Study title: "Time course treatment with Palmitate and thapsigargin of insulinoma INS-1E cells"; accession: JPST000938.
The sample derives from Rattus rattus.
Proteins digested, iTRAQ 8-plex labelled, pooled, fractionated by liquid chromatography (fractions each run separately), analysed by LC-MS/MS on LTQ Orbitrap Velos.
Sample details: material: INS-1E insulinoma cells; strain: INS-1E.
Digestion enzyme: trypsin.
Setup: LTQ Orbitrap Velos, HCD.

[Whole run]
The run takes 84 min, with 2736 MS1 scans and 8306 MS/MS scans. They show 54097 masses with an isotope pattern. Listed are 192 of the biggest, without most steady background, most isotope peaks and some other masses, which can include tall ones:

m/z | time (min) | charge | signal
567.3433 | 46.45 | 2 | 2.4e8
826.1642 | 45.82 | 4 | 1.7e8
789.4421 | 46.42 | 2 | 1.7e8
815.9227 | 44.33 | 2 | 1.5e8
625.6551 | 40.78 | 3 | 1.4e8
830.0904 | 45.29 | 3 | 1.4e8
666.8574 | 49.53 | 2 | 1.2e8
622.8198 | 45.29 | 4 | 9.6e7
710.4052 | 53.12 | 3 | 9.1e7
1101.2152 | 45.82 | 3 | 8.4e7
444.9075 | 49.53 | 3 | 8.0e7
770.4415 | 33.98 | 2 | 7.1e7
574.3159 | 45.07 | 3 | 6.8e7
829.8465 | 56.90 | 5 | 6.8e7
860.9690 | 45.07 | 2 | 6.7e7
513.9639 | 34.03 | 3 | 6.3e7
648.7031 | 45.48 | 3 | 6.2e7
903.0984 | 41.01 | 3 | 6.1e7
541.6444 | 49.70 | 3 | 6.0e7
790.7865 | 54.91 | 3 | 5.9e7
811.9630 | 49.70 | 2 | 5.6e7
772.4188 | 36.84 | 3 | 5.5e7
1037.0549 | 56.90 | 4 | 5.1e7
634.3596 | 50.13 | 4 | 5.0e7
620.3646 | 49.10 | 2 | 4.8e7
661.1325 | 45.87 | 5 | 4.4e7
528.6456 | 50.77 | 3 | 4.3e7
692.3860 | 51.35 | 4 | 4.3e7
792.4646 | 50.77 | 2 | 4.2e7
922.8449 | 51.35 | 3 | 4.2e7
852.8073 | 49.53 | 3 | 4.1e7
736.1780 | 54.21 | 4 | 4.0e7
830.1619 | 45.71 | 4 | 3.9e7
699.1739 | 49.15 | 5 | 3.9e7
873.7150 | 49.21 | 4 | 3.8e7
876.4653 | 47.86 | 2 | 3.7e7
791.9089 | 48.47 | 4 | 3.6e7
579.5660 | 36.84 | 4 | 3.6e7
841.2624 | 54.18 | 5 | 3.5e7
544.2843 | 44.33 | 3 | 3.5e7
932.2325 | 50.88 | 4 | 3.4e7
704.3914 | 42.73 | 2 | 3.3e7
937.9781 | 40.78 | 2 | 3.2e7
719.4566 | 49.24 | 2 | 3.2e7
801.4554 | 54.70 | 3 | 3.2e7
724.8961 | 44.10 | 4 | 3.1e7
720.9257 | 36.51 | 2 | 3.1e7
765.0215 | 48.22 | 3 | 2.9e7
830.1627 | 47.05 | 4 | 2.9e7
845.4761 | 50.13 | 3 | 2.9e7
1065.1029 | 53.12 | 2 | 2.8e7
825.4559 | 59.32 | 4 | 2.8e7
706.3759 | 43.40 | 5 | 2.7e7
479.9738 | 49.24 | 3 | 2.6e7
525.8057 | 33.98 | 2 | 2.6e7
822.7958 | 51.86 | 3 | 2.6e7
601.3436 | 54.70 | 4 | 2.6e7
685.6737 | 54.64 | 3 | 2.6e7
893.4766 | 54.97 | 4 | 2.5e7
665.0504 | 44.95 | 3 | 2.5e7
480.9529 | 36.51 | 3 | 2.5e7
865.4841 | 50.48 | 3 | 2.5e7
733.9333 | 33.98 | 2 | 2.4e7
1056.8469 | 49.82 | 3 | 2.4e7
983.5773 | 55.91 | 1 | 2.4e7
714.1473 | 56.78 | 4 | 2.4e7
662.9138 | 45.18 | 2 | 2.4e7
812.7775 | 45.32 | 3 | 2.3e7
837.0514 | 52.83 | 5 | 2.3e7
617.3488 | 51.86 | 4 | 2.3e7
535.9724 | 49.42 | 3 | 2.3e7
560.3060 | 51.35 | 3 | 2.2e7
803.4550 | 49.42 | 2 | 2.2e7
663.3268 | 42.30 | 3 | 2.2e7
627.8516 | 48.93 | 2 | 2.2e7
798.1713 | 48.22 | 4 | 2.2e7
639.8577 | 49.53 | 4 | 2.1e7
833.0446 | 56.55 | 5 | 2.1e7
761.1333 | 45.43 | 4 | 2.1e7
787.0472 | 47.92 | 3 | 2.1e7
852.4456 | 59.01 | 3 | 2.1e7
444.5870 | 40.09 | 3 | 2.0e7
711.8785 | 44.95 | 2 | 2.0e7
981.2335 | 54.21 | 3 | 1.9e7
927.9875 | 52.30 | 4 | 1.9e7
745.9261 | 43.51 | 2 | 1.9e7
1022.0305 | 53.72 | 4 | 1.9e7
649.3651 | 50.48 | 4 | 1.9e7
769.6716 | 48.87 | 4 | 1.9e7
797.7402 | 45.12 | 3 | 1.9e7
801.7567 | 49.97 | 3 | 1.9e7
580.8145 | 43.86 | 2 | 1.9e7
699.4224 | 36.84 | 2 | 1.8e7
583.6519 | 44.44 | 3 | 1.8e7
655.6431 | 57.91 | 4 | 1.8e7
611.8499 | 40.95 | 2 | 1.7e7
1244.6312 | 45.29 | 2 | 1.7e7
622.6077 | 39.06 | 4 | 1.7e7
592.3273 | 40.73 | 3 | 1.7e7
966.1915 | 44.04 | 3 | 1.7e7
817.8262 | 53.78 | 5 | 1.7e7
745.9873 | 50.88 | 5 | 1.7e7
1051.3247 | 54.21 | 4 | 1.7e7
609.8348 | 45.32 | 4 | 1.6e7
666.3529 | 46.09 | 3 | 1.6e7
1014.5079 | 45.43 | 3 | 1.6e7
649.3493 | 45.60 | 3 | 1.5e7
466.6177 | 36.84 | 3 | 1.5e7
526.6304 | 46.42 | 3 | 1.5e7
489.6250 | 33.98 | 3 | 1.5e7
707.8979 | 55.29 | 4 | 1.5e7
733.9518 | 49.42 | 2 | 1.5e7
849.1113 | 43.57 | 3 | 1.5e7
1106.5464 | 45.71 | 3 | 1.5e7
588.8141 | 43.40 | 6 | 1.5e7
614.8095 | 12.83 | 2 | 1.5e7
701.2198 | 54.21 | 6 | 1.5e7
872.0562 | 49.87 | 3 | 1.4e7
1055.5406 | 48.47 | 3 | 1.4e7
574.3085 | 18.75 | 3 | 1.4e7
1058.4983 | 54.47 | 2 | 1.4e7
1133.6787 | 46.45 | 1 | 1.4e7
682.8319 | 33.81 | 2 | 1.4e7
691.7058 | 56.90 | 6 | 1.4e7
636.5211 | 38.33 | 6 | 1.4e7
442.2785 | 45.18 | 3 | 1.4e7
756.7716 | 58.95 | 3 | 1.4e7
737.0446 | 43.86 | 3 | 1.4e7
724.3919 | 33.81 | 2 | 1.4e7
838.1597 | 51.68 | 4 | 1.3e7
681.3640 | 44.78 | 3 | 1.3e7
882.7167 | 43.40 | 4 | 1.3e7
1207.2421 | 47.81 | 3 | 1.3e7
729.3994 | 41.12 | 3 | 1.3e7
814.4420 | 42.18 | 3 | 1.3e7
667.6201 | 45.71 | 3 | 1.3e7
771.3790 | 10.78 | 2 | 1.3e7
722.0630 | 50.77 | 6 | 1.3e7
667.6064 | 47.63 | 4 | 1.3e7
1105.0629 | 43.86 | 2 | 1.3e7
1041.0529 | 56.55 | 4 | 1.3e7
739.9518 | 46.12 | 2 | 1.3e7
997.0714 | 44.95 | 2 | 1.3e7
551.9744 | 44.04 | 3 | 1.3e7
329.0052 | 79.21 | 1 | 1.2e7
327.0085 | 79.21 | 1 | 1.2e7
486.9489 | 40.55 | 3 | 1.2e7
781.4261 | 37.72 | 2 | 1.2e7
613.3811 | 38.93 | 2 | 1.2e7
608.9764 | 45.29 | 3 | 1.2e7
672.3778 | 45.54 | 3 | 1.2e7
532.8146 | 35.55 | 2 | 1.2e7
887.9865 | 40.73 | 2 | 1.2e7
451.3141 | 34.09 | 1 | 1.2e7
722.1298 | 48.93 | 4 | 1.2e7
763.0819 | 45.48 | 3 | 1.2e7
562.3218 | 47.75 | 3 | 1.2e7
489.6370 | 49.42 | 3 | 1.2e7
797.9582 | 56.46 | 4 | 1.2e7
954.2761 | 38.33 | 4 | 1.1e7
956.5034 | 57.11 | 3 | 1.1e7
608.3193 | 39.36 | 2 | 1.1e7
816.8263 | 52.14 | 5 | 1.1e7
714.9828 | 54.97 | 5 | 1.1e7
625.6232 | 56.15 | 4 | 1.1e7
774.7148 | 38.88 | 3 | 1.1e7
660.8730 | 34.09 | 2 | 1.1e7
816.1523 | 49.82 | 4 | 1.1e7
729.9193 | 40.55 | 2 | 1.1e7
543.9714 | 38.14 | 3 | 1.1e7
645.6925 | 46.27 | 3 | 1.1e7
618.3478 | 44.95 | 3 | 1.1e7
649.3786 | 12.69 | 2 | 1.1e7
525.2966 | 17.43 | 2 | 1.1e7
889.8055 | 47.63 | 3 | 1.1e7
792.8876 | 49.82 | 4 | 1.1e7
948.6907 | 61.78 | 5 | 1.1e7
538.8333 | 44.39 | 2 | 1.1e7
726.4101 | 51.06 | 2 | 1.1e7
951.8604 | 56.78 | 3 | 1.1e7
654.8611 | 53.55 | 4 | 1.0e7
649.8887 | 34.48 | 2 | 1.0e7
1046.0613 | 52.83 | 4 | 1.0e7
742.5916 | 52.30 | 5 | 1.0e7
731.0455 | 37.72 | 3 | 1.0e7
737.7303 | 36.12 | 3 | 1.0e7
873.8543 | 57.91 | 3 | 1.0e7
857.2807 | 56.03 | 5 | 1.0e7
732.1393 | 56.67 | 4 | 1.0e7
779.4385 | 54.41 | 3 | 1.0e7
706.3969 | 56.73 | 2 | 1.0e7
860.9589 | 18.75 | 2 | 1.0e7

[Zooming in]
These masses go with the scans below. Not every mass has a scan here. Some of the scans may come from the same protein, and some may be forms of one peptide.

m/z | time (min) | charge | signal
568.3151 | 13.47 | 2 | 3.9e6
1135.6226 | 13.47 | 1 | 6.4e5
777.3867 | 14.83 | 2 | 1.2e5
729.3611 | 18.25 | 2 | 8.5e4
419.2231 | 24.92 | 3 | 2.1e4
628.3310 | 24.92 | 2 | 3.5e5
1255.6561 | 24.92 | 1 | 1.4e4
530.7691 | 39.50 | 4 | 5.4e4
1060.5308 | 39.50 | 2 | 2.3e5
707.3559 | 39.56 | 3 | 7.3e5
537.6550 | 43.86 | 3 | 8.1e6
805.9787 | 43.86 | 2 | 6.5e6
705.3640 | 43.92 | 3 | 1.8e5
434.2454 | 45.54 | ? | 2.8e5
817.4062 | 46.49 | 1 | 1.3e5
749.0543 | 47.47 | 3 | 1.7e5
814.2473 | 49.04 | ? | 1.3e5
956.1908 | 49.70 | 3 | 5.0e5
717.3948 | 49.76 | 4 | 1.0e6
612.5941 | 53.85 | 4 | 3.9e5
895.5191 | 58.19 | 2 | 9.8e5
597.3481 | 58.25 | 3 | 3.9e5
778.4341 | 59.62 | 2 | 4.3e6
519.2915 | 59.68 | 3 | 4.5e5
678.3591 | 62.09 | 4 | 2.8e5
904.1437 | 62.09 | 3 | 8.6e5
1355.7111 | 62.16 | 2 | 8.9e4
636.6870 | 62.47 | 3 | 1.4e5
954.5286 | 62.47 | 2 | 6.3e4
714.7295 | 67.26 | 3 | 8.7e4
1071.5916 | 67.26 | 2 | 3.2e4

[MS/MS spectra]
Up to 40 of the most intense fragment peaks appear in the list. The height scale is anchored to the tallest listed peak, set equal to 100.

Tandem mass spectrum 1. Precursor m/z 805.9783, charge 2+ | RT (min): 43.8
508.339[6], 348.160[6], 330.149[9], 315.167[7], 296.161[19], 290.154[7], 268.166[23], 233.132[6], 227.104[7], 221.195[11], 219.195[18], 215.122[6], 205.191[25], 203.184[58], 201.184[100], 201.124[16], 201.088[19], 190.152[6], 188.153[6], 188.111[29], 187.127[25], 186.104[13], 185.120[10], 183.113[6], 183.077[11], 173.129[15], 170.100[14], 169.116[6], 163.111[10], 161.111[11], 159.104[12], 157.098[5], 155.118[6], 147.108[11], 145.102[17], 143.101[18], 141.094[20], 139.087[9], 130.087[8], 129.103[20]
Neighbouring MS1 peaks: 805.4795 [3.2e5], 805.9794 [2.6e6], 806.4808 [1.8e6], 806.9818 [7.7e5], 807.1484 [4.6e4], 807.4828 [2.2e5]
Candidate: [+42.0106]-ASLK[+304.2054]DLEGK[+304.2054]
P(correct): 0.90
From: Fatty acid-binding protein 5 (Fabp5, P55053, Rattus norvegicus)
Ion assignments:
508.339[6] y2+, 348.160[6] ?, 330.149[9] ?, 315.167[7] ?, 296.161[19] b3-H2O+, 290.154[7] ?, 268.166[23] ?, 233.132[6] ?, 227.104[7] ?, 221.195[11] ?, 219.195[18] ?, 215.122[6] ?, 205.191[25] ?, 203.184[58] ?, 201.184[100] ?, 201.124[16] ?, 201.088[19] b2+, 190.152[6] ?, 188.153[6] ?, 188.111[29] ?, 187.127[25] ?, 186.104[13] ?, 185.120[10] ?, 183.113[6] ?, 183.077[11] b2-H2O+, 173.129[15] ?, 170.100[14] ?, 169.116[6] ?, 163.111[10] ?, 161.111[11] ?, 159.104[12] ?, 157.098[5] ?, 155.118[6] ?, 147.108[11] ?, 145.102[17] ?, 143.101[18] ?, 141.094[20] ?, 139.087[9] ?, 130.087[8] ?, 129.103[20] ?

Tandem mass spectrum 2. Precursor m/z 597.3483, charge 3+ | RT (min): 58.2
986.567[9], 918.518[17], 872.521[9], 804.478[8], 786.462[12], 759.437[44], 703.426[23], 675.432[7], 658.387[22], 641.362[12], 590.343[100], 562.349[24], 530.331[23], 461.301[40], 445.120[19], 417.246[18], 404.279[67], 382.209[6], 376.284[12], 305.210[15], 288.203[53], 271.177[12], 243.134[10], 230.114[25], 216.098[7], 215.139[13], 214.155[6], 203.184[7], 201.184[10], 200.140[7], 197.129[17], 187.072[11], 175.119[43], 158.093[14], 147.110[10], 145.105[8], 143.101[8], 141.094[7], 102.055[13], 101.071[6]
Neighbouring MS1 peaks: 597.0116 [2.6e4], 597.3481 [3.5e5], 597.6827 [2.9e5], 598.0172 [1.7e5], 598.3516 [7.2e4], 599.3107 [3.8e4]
Candidate: [+304.2054]-VGELTNLTQIELR
P(correct): 0.99
From: Volume-regulated anion channel subunit LRRC8A (Lrrc8a, Q4V8I7, Rattus norvegicus)
Ion assignments:
986.567[9] y8+, 918.518[17] b6+, 872.521[9] y7+, 804.478[8] b5+, 786.462[12] b5-H2O+, 759.437[44] y6+, 703.426[23] b4+, 675.432[7] a4+, 658.387[22] y5+, 641.362[12] y5-NH3+, 590.343[100] b3+, 562.349[24] a3+, 530.331[23] y4+, 461.301[40] b2+, 445.120[19] ?, 417.246[18] y3+, 404.279[67] b1+, 382.209[6] ?, 376.284[12] a1+, 305.210[15] intact tag, 288.203[53] y2+, 271.177[12] y2-NH3+, 243.134[10] int EL, 230.114[25] int TQ, 216.098[7] int TN, 215.139[13] int LT, 214.155[6] ?, 203.184[7] ?, 201.184[10] ?, 200.140[7] ?, 197.129[17] int LT-H2O, 187.072[11] int GE, 175.119[43] y1+, 158.093[14] y1-NH3+, 147.110[10] ?, 145.105[8] ?, 143.101[8] ?, 141.094[7] ?, 102.055[13] imm(E), 101.071[6] imm(Q)

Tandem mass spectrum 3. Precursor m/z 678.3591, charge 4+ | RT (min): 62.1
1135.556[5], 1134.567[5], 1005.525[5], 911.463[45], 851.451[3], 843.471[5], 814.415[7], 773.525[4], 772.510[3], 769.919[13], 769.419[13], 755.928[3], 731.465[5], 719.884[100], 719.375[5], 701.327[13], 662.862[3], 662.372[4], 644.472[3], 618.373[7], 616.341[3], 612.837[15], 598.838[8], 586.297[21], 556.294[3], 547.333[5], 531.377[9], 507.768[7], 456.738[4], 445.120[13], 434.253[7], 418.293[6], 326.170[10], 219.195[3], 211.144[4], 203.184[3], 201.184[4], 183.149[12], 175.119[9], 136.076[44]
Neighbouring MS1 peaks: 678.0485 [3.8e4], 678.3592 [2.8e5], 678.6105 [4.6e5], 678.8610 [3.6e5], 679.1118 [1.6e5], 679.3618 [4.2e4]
Candidate: [+304.2054]-EFGRYGPIVDVYVPLDFYTR
P(correct): 0.99
From: Serine and arginine rich splicing factor 10 (Srsf10, A0A8I6A795, Rattus norvegicus)
Ion assignments:
1135.556[5] ?, 1134.567[5] ?, 1005.525[5] ?, 911.463[45] y7+, 851.451[3] ?, 843.471[5] ?, 814.415[7] y6+, 773.525[4] ?, 772.510[3] ?, 769.919[13] b11++ isotope, 769.419[13] b11++, 755.928[3] ?, 731.465[5] ?, 719.884[100] b10++, 719.375[5] ?, 701.327[13] y5+, 662.862[3] b9++ isotope, 662.372[4] b9++, 644.472[3] ?, 618.373[7] ?, 616.341[3] ?, 612.837[15] b8++, 598.838[8] ?, 586.297[21] y4+, 556.294[3] b7++, 547.333[5] ?, 531.377[9] ?, 507.768[7] b6++, 456.738[4] ?, 445.120[13] ?, 434.253[7] b1+, 418.293[6] ?, 326.170[10] int PLD, 219.195[3] ?, 211.144[4] int PI, 203.184[3] ?, 201.184[4] ?, 183.149[12] int PI-CO, 175.119[9] y1+, 136.076[44] imm(Y)
Looks chimeric with: [+304.2054]-LEALQAC[+57.0215]VVQLQEAR (3+, m/z 678.04): 547.33: b2+; 616.34: y5+; 618.37: b3+; 731.47: b4+; 843.47: y7+

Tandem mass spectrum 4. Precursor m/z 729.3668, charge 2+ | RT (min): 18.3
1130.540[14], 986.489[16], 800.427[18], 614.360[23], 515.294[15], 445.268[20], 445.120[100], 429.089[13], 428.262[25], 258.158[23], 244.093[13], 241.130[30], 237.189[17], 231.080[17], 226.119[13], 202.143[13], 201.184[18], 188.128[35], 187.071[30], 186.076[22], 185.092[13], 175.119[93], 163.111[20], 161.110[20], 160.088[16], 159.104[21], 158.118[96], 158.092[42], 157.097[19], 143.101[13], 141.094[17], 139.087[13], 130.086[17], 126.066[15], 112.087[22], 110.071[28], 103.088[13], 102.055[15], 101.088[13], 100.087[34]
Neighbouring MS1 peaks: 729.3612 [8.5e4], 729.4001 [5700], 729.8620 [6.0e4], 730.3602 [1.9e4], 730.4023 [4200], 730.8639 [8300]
Candidate: no reliable match

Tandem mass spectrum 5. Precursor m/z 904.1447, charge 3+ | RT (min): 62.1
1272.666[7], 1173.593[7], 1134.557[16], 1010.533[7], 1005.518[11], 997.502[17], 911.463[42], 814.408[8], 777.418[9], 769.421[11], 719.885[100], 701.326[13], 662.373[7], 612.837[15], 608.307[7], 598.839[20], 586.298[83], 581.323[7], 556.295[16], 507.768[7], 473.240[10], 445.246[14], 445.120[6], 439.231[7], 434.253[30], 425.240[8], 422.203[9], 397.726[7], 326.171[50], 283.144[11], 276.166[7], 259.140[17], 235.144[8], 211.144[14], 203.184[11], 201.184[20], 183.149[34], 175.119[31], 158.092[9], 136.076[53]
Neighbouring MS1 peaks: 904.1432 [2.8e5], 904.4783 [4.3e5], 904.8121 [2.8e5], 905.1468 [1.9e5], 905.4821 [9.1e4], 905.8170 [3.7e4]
The same neutral mass as scan 3, in a different charge state and at about the same time. Recurring here: that scan's b9++, b10++, b11++, y1+, y4+, y5+, y6+ and y7+.
Candidate: [+304.2054]-EFGRYGPIVDVYVPLDFYTR
P(correct): 0.99
From: Serine and arginine rich splicing factor 10 (Srsf10, A0A8I6A795, Rattus norvegicus)
Ion assignments:
1272.666[7] y10+, 1173.593[7] y9+, 1134.557[16] ?, 1010.533[7] y8+, 1005.518[11] ?, 997.502[17] b6-NH3+, 911.463[42] y7+, 814.408[8] y6+, 777.418[9] b4-NH3+, 769.421[11] b11++, 719.885[100] b10++, 701.326[13] y5+, 662.373[7] b9++, 612.837[15] b8++, 608.307[7] ?, 598.839[20] ?, 586.298[83] y4+, 581.323[7] b2+, 556.295[16] b7++, 507.768[7] b6++, 473.240[10] int PLDF, 445.246[14] ?, 445.120[6] ?, 439.231[7] y3+, 434.253[30] b1+, 425.240[8] int PIVD, 422.203[9] y3-NH3+, 397.726[7] b4++, 326.171[50] int PLD, 283.144[11] ?, 276.166[7] y2+, 259.140[17] y2-NH3+, 235.144[8] ?, 211.144[14] int PI, 203.184[11] ?, 201.184[20] ?, 183.149[34] int PI-CO, 175.119[31] y1+, 158.092[9] y1-NH3+, 136.076[53] imm(Y)

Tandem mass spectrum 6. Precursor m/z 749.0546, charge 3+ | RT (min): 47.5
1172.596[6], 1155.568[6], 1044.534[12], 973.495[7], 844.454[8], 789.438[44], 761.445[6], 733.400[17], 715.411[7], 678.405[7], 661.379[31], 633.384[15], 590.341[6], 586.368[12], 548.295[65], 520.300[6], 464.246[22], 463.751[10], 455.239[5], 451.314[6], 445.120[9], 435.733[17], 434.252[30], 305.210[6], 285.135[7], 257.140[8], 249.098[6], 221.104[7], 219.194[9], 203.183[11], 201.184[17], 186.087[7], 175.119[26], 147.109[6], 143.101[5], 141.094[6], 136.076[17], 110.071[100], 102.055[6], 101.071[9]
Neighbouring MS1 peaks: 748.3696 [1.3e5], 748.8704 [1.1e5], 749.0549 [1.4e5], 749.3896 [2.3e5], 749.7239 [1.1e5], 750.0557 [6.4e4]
Candidate: [+304.2054]-ENIQHFQAEEEANLLR
P(correct): 0.99
From: Serine/threonine-protein kinase TAO1 (Taok1, O88664, Rattus norvegicus)
Ion assignments:
1172.596[6] y10+, 1155.568[6] y10-NH3+, 1044.534[12] y9+, 973.495[7] y8+, 844.454[8] y7+, 789.438[44] b4+, 761.445[6] a4+, 733.400[17] ?, 715.411[7] y6+, 678.405[7] ?, 661.379[31] b3+, 633.384[15] a3+, 590.341[6] ?, 586.368[12] y5+, 548.295[65] b2+, 520.300[6] a2+, 464.246[22] ?, 463.751[10] b5++, 455.239[5] b5-NH3++, 451.314[6] ?, 445.120[9] ?, 435.733[17] ?, 434.252[30] b1+, 305.210[6] intact tag, 285.135[7] int HF, 257.140[8] int HF-CO, 249.098[6] ?, 221.104[7] ?, 219.194[9] ?, 203.183[11] ?, 201.184[17] ?, 186.087[7] int AN, 175.119[26] y1+, 147.109[6] ?, 143.101[5] ?, 141.094[6] ?, 136.076[17] ?, 110.071[100] imm(H), 102.055[6] imm(E), 101.071[9] imm(Q)

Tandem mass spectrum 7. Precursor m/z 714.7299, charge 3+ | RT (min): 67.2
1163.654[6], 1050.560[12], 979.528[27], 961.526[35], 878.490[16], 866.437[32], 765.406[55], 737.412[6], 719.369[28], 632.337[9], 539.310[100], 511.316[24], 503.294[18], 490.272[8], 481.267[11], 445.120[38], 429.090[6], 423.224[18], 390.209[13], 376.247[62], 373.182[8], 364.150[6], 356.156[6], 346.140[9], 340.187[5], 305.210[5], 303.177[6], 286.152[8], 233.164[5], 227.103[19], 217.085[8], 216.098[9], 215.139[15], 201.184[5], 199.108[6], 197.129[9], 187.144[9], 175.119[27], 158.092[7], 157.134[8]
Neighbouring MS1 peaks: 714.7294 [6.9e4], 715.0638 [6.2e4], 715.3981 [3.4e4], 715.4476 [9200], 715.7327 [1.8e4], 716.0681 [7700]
Candidate: [+304.2054]-AYPELTLAIFSEISQR
P(correct): 0.99
From: FRY like transcription coactivator (Fryl, D3ZQY4, Rattus norvegicus)
Ion assignments:
1163.654[6] b8+, 1050.560[12] y9+, 979.528[27] b6+, 961.526[35] b6-H2O+, 878.490[16] b5+, 866.437[32] y7+, 765.406[55] b4+, 737.412[6] a4+, 719.369[28] y6+, 632.337[9] y5+, 539.310[100] b2+, 511.316[24] a2+, 503.294[18] y4+, 490.272[8] ?, 481.267[11] ?, 445.120[38] ?, 429.090[6] ?, 423.224[18] ?, 390.209[13] y3+, 376.247[62] b1+, 373.182[8] y3-NH3+, 364.150[6] int FSE, 356.156[6] ?, 346.140[9] int FSE-H2O, 340.187[5] int PEL, 305.210[5] intact tag, 303.177[6] y2+, 286.152[8] y2-NH3+, 233.164[5] ?, 227.103[19] int PE, 217.085[8] int SE, 216.098[9] int SQ, 215.139[15] int LT, 201.184[5] ?, 199.108[6] int PE-CO, 197.129[9] int LT-H2O, 187.144[9] int LT-CO, 175.119[27] y1+, 158.092[7] y1-NH3+, 157.134[8] ?

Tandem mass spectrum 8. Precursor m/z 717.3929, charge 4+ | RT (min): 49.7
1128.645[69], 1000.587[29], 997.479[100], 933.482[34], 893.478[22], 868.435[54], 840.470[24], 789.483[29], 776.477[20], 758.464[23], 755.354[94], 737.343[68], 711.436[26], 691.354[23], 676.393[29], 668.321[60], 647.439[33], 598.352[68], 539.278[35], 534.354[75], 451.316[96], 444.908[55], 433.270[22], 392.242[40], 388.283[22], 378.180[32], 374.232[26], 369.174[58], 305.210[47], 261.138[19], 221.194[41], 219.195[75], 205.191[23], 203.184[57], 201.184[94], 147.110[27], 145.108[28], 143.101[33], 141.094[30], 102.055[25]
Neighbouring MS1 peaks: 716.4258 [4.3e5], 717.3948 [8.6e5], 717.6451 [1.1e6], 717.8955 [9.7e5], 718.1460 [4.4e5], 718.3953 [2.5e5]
Candidate: [+304.2054]-SM[+15.9949]ESIEIDQK[+304.2054]LQEIM[+15.9949]K[+304.2054]
P(correct): 0.99
From: Dual specificity mitogen-activated protein kinase kinase 7 (Map2k7, Q4KSH7, Rattus norvegicus)
Ion assignments:
1128.645[69] ?, 1000.587[29] ?, 997.479[100] b6+, 933.482[34] b6-CH4SO+, 893.478[22] b10++, 868.435[54] b5+, 840.470[24] y4+, 789.483[29] int IDQK[+304.2054], 776.477[20] y4-CH4SO+, 758.464[23] ?, 755.354[94] b4+, 737.343[68] b4-H2O+, 711.436[26] y3+, 691.354[23] b4-CH4SO+, 676.393[29] int DQK[+304.2054], 668.321[60] b3+, 647.439[33] y3-CH4SO+, 598.352[68] y2+, 539.278[35] b2+, 534.354[75] y2-CH4SO+, 451.316[96] y1+, 444.908[55] ?, 433.270[22] ?, 392.242[40] b1+, 388.283[22] ?, 378.180[32] ?, 374.232[26] ?, 369.174[58] ?, 305.210[47] intact tag, 261.138[19] ?, 221.194[41] ?, 219.195[75] ?, 205.191[23] ?, 203.184[57] ?, 201.184[94] ?, 147.110[27] ?, 145.108[28] ?, 143.101[33] ?, 141.094[30] ?, 102.055[25] imm(E)

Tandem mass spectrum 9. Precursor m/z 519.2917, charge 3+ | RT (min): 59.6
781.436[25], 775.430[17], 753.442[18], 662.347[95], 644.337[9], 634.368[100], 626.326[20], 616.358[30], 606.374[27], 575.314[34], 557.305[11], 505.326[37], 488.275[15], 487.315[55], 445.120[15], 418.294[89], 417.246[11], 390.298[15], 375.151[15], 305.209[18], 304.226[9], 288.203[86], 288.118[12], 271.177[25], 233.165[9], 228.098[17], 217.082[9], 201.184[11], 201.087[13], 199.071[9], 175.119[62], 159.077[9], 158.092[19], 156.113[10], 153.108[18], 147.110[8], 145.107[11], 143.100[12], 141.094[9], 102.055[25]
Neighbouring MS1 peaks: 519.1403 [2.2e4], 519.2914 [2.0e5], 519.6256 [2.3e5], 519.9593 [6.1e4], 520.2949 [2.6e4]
Candidate: [+304.2054]-LSEFLSSAEIR
P(correct): 0.99
From: ATP-binding cassette sub-family C member 8 (Abcc8, Q09429, Rattus norvegicus)
Ion assignments:
781.436[25] b4+, 775.430[17] y7+, 753.442[18] a4+, 662.347[95] y6+, 644.337[9] y6-H2O+, 634.368[100] b3+, 626.326[20] ?, 616.358[30] b3-H2O+, 606.374[27] a3+, 575.314[34] y5+, 557.305[11] y5-H2O+, 505.326[37] b2+, 488.275[15] ?, 487.315[55] b2-H2O+, 445.120[15] ?, 418.294[89] b1+, 417.246[11] y3+, 390.298[15] a1+, 375.151[15] int SSAE, 305.209[18] intact tag, 304.226[9] ?, 288.203[86] y2+, 288.118[12] int SAE, 271.177[25] y2-NH3+, 233.165[9] ?, 228.098[17] ?, 217.082[9] int SE, 201.184[11] ?, 201.087[13] int AE, 199.071[9] int SE-H2O, 175.119[62] y1+, 159.077[9] int SA, 158.092[19] y1-NH3+, 156.113[10] ?, 153.108[18] ?, 147.110[8] ?, 145.107[11] ?, 143.100[12] ?, 141.094[9] ?, 102.055[25] imm(E)

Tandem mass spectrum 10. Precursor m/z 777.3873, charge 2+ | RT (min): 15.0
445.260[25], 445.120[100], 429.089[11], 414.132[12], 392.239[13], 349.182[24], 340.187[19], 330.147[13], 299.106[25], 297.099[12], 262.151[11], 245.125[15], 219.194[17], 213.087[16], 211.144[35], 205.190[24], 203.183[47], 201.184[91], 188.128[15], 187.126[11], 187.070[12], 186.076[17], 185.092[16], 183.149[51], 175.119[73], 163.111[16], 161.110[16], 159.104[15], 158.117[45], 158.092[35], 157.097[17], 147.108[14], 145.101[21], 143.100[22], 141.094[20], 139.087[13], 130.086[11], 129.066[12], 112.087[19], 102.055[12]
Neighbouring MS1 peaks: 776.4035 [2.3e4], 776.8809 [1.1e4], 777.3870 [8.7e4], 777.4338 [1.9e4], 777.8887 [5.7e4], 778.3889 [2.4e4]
Candidate: [+304.2054]-SSGENSPLESSR
P(correct): 0.85
From: StAR-related lipid transfer protein 13 (Stard13, D3ZU63, Rattus norvegicus)
Ion assignments:
445.260[25] ?, 445.120[100] ?, 429.089[11] ?, 414.132[12] ?, 392.239[13] b1+, 349.182[24] y3+, 340.187[19] ?, 330.147[13] ?, 299.106[25] ?, 297.099[12] ?, 262.151[11] y2+, 245.125[15] y2-NH3+, 219.194[17] ?, 213.087[16] ?, 211.144[35] ?, 205.190[24] ?, 203.183[47] ?, 201.184[91] ?, 188.128[15] ?, 187.126[11] ?, 187.070[12] ?, 186.076[17] ?, 185.092[16] ?, 183.149[51] ?, 175.119[73] y1+, 163.111[16] ?, 161.110[16] ?, 159.104[15] ?, 158.117[45] ?, 158.092[35] y1-NH3+, 157.097[17] ?, 147.108[14] ?, 145.101[21] ?, 143.100[22] ?, 141.094[20] ?, 139.087[13] ?, 130.086[11] ?, 129.066[12] ?, 112.087[19] imm(R-NH3), 102.055[12] imm(E)

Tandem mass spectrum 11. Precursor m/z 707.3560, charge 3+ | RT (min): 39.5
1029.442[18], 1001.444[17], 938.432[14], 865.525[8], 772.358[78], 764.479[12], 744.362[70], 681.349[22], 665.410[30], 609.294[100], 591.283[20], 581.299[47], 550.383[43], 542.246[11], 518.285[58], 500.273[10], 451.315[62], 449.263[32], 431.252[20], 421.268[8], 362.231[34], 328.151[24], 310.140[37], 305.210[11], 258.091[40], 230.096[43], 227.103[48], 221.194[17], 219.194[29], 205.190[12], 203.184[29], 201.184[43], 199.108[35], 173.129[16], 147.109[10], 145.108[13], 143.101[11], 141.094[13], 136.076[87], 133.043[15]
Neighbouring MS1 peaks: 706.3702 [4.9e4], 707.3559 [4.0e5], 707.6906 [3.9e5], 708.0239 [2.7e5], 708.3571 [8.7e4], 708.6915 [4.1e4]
Candidate: [+304.2054]-GSC[+57.0215]YPC[+57.0215]PETVDVK[+304.2054]
P(correct): 0.99
From: Nuclear transcription factor, X-box binding-like 1 (Nfxl1, F1LNF3, Rattus norvegicus)
Ion assignments:
1029.442[18] b6+, 1001.444[17] a6+, 938.432[14] ?, 865.525[8] y5+, 772.358[78] b4+, 764.479[12] y4+, 744.362[70] a4+, 681.349[22] ?, 665.410[30] y3+, 609.294[100] b3+, 591.283[20] b3-H2O+, 581.299[47] a3+, 550.383[43] y2+, 542.246[11] int PETVD, 518.285[58] ?, 500.273[10] ?, 451.315[62] y1+, 449.263[32] b2+, 431.252[20] b2-H2O+, 421.268[8] a2+, 362.231[34] b1+, 328.151[24] int PET, 310.140[37] int PET-H2O, 305.210[11] intact tag, 258.091[40] int PC[+57.0215], 230.096[43] int PC[+57.0215]-CO, 227.103[48] int PE, 221.194[17] ?, 219.194[29] ?, 205.190[12] ?, 203.184[29] ?, 201.184[43] ?, 199.108[35] int PE-CO, 173.129[16] ?, 147.109[10] ?, 145.108[13] ?, 143.101[11] ?, 141.094[13] ?, 136.076[87] imm(Y), 133.043[15] imm(C(cam))

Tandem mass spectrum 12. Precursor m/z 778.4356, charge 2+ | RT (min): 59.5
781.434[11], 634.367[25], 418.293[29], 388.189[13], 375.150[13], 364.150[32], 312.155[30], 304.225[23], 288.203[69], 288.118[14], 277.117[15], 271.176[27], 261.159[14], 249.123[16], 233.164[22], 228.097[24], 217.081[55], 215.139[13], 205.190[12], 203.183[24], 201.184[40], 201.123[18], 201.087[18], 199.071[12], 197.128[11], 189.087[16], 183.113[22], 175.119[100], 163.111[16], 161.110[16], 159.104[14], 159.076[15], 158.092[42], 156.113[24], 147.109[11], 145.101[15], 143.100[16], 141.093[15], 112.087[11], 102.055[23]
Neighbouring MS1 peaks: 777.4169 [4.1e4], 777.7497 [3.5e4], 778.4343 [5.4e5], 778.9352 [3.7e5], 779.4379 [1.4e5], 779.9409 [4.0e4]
Same neutral mass as scan 9, in a different charge state and at about the same time. The peaks in common include that scan's b1+, b3+, b4+, y1+ and y2+.
Candidate: [+304.2054]-LSEFLSSAEIR
P(correct): 0.99
From: ATP-binding cassette sub-family C member 8 (Abcc8, Q09429, Rattus norvegicus)
Ion assignments:
781.434[11] b4+, 634.367[25] b3+, 418.293[29] b1+, 388.189[13] ?, 375.150[13] int SSAE, 364.150[32] int SEF, 312.155[30] ?, 304.225[23] ?, 288.203[69] y2+, 288.118[14] int SAE, 277.117[15] ?, 271.176[27] y2-NH3+, 261.159[14] ?, 249.123[16] ?, 233.164[22] ?, 228.097[24] ?, 217.081[55] ?, 215.139[13] ?, 205.190[12] ?, 203.183[24] ?, 201.184[40] ?, 201.123[18] ?, 201.087[18] ?, 199.071[12] ?, 197.128[11] ?, 189.087[16] ?, 183.113[22] ?, 175.119[100] y1+, 163.111[16] ?, 161.110[16] ?, 159.104[14] ?, 159.076[15] ?, 158.092[42] y1-NH3+, 156.113[24] ?, 147.109[11] ?, 145.101[15] ?, 143.100[16] ?, 141.093[15] ?, 112.087[11] imm(R-NH3), 102.055[23] imm(E)

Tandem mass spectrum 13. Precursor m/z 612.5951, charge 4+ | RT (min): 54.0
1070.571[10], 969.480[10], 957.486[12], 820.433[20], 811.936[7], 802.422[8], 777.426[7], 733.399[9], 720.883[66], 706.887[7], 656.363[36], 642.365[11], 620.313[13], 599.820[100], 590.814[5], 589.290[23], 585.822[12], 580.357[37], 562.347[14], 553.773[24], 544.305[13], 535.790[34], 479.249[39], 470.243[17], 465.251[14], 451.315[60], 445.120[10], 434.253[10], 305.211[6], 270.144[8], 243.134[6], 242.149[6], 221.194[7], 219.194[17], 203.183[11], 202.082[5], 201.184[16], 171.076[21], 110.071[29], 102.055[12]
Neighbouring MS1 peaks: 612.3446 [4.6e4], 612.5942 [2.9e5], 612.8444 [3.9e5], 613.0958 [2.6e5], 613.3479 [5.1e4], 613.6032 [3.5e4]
Candidate: [+304.2054]-EGEISHLQLEISNLEK[+304.2054]
P(correct): 0.99
From: TATA element modulatory factor 1 (Tmf1, A0A0G2JZ48, Rattus norvegicus)
Ion assignments:
1070.571[10] b7+, 969.480[10] ?, 957.486[12] b6+, 820.433[20] b5+, 811.936[7] b12-H2O++, 802.422[8] b5-H2O+, 777.426[7] b11++, 733.399[9] b4+, 720.883[66] b10++, 706.887[7] ?, 656.363[36] b9++, 642.365[11] ?, 620.313[13] b3+, 599.820[100] b8++, 590.814[5] b8-H2O++, 589.290[23] ?, 585.822[12] ?, 580.357[37] y2+, 562.347[14] y2-H2O+, 553.773[24] ?, 544.305[13] ?, 535.790[34] b7++, 479.249[39] b6++, 470.243[17] b6-H2O++, 465.251[14] ?, 451.315[60] y1+, 445.120[10] ?, 434.253[10] b1+, 305.211[6] intact tag, 270.144[8] ?, 243.134[6] int EI, 242.149[6] int LQ, 221.194[7] ?, 219.194[17] ?, 203.183[11] ?, 202.082[5] int SN, 201.184[16] ?, 171.076[21] ?, 110.071[29] imm(H), 102.055[12] imm(E)

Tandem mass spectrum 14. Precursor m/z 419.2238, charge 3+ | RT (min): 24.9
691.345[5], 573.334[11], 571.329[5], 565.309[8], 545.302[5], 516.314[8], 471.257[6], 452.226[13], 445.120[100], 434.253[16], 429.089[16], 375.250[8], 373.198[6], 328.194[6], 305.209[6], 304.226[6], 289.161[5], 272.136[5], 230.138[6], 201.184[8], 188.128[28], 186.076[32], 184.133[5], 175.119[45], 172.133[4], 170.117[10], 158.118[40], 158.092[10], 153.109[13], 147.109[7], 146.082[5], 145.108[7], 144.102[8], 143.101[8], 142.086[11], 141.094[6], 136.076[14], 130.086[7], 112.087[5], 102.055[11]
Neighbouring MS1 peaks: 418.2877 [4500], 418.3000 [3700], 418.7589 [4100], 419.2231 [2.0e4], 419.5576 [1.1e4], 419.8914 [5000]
Candidate: [+304.2054]-EAGELYNR
P(correct): 0.99
From: Protein RRP5 homolog (Pdcd11, D3ZNI3, Rattus norvegicus)
Ion assignments:
691.345[5] b4+, 573.334[11] ?, 571.329[5] ?, 565.309[8] y4+, 545.302[5] ?, 516.314[8] ?, 471.257[6] ?, 452.226[13] y3+, 445.120[100] ?, 434.253[16] b1+, 429.089[16] ?, 375.250[8] ?, 373.198[6] ?, 328.194[6] ?, 305.209[6] intact tag, 304.226[6] ?, 289.161[5] y2+, 272.136[5] y2-NH3+, 230.138[6] ?, 201.184[8] ?, 188.128[28] ?, 186.076[32] ?, 184.133[5] ?, 175.119[45] y1+, 172.133[4] ?, 170.117[10] ?, 158.118[40] ?, 158.092[10] y1-NH3+, 153.109[13] ?, 147.109[7] ?, 146.082[5] ?, 145.108[7] ?, 144.102[8] ?, 143.101[8] ?, 142.086[11] ?, 141.094[6] ?, 136.076[14] imm(Y), 130.086[7] ?, 112.087[5] imm(R-NH3), 102.055[11] imm(E)

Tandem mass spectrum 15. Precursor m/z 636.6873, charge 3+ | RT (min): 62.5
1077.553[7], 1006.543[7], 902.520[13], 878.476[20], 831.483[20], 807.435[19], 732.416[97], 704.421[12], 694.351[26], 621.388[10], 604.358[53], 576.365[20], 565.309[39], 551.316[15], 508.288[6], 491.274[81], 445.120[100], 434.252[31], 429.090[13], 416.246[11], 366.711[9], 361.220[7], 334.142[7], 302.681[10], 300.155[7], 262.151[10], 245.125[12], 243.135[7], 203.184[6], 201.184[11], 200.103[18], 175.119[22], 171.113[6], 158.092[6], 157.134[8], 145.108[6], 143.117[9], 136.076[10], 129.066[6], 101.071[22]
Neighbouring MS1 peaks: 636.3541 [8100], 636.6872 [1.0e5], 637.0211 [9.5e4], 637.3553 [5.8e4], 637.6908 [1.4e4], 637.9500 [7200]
Candidate: [+304.2054]-EGLQVAQALEGFVSR
P(correct): 0.99
From: DNA-directed RNA polymerase (Polrmt, A6K8X9, Rattus norvegicus)
Ion assignments:
1077.553[7] y10+, 1006.543[7] y9+, 902.520[13] b6+, 878.476[20] y8+, 831.483[20] b5+, 807.435[19] y7+, 732.416[97] b4+, 704.421[12] a4+, 694.351[26] y6+, 621.388[10] ?, 604.358[53] b3+, 576.365[20] a3+, 565.309[39] y5+, 551.316[15] ?, 508.288[6] y4+, 491.274[81] b2+, 445.120[100] ?, 434.252[31] b1+, 429.090[13] ?, 416.246[11] ?, 366.711[9] ?, 361.220[7] y3+, 334.142[7] int EGF, 302.681[10] ?, 300.155[7] int LEG, 262.151[10] y2+, 245.125[12] y2-NH3+, 243.135[7] int LE, 203.184[6] ?, 201.184[11] ?, 200.103[18] int AQ, 175.119[22] y1+, 171.113[6] int GL, 158.092[6] y1-NH3+, 157.134[8] ?, 145.108[6] ?, 143.117[9] int GL-CO, 136.076[10] ?, 129.066[6] ?, 101.071[22] imm(Q)

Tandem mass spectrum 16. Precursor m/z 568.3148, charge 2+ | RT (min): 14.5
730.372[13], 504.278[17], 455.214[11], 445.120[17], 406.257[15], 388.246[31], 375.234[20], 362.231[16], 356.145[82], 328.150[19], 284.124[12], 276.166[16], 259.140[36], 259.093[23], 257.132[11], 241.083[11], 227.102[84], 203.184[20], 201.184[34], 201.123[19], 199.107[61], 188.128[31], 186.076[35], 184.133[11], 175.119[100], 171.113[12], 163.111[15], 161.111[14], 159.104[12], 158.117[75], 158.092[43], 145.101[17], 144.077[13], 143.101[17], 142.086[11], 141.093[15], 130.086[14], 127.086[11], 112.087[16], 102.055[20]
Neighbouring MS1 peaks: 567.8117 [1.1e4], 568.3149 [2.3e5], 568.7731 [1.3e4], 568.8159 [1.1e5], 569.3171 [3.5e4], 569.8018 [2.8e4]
Candidate: [+304.2054]-TPEEVTR
P(correct): 0.99
From: Arginase-1 (Arg1, P07824, Rattus norvegicus)
Ion assignments:
730.372[13] y6+, 504.278[17] y4+, 455.214[11] int PEEV, 445.120[17] ?, 406.257[15] b1+, 388.246[31] ?, 375.234[20] y3+, 362.231[16] ?, 356.145[82] int PEE, 328.150[19] ?, 284.124[12] ?, 276.166[16] y2+, 259.140[36] y2-NH3+, 259.093[23] ?, 257.132[11] ?, 241.083[11] ?, 227.102[84] ?, 203.184[20] ?, 201.184[34] ?, 201.123[19] ?, 199.107[61] ?, 188.128[31] ?, 186.076[35] ?, 184.133[11] ?, 175.119[100] y1+, 171.113[12] ?, 163.111[15] ?, 161.111[14] ?, 159.104[12] ?, 158.117[75] ?, 158.092[43] y1-NH3+, 145.101[17] ?, 144.077[13] ?, 143.101[17] ?, 142.086[11] ?, 141.093[15] ?, 130.086[14] ?, 127.086[11] ?, 112.087[16] imm(R-NH3), 102.055[20] imm(E)

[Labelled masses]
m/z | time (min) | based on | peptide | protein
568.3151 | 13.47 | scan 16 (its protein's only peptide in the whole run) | [+304.2054]-TPEEVTR | Arg1 (rests on one peptide)
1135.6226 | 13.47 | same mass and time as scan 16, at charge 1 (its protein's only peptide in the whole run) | [+304.2054]-TPEEVTR | Arg1 (rests on one peptide)
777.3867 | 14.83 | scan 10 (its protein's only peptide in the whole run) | [+304.2054]-SSGENSPLESSR | Stard13 (rests on one peptide)
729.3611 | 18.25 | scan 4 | unassigned | -
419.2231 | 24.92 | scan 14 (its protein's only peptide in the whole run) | [+304.2054]-EAGELYNR | Pdcd11 (rests on one peptide)
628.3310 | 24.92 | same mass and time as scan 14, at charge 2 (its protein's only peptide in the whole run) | [+304.2054]-EAGELYNR | Pdcd11 (rests on one peptide)
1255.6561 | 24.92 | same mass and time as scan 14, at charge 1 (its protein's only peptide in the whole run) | [+304.2054]-EAGELYNR | Pdcd11 (rests on one peptide)
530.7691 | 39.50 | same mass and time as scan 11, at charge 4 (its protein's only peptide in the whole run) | [+304.2054]-GSC[+57.0215]YPC[+57.0215]PETVDVK[+304.2054] | Nfxl1 (rests on one peptide)
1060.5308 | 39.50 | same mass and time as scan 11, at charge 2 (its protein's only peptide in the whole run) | [+304.2054]-GSC[+57.0215]YPC[+57.0215]PETVDVK[+304.2054] | Nfxl1 (rests on one peptide)
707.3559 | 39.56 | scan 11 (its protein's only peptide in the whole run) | [+304.2054]-GSC[+57.0215]YPC[+57.0215]PETVDVK[+304.2054] | Nfxl1 (rests on one peptide)
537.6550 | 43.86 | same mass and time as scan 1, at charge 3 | [+42.0106]-ASLK[+304.2054]DLEGK[+304.2054] | Fabp5
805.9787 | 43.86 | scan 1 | [+42.0106]-ASLK[+304.2054]DLEGK[+304.2054] | Fabp5
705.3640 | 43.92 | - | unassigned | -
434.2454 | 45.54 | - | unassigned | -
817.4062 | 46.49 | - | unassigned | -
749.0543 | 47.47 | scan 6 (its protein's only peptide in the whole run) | [+304.2054]-ENIQHFQAEEEANLLR | Taok1 (rests on one peptide)
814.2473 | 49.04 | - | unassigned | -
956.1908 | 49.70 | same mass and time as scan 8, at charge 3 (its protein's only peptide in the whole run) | [+304.2054]-SM[+15.9949]ESIEIDQK[+304.2054]LQEIM[+15.9949]K[+304.2054] | Map2k7 (rests on one peptide)
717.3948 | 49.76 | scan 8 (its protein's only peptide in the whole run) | [+304.2054]-SM[+15.9949]ESIEIDQK[+304.2054]LQEIM[+15.9949]K[+304.2054] | Map2k7 (rests on one peptide)
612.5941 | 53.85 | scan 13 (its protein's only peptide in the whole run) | [+304.2054]-EGEISHLQLEISNLEK[+304.2054] | Tmf1 (rests on one peptide)
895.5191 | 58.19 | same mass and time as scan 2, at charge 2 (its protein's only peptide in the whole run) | [+304.2054]-VGELTNLTQIELR | Lrrc8a (rests on one peptide)
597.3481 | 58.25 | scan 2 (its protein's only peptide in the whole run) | [+304.2054]-VGELTNLTQIELR | Lrrc8a (rests on one peptide)
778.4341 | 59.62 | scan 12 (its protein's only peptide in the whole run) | [+304.2054]-LSEFLSSAEIR | Abcc8 (rests on one peptide)
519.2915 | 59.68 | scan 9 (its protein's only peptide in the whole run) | [+304.2054]-LSEFLSSAEIR | Abcc8 (rests on one peptide)
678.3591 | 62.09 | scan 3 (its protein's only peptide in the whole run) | [+304.2054]-EFGRYGPIVDVYVPLDFYTR | Srsf10 (rests on one peptide)
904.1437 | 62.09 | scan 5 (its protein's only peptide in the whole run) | [+304.2054]-EFGRYGPIVDVYVPLDFYTR | Srsf10 (rests on one peptide)
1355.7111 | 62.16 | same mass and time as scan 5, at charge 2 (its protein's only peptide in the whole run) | [+304.2054]-EFGRYGPIVDVYVPLDFYTR | Srsf10 (rests on one peptide)
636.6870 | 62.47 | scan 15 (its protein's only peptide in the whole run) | [+304.2054]-EGLQVAQALEGFVSR | Polrmt (rests on one peptide)
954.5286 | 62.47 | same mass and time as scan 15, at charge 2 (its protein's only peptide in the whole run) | [+304.2054]-EGLQVAQALEGFVSR | Polrmt (rests on one peptide)
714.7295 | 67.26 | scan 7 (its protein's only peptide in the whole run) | [+304.2054]-AYPELTLAIFSEISQR | Fryl (rests on one peptide)
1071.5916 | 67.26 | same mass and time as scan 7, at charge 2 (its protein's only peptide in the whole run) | [+304.2054]-AYPELTLAIFSEISQR | Fryl (rests on one peptide)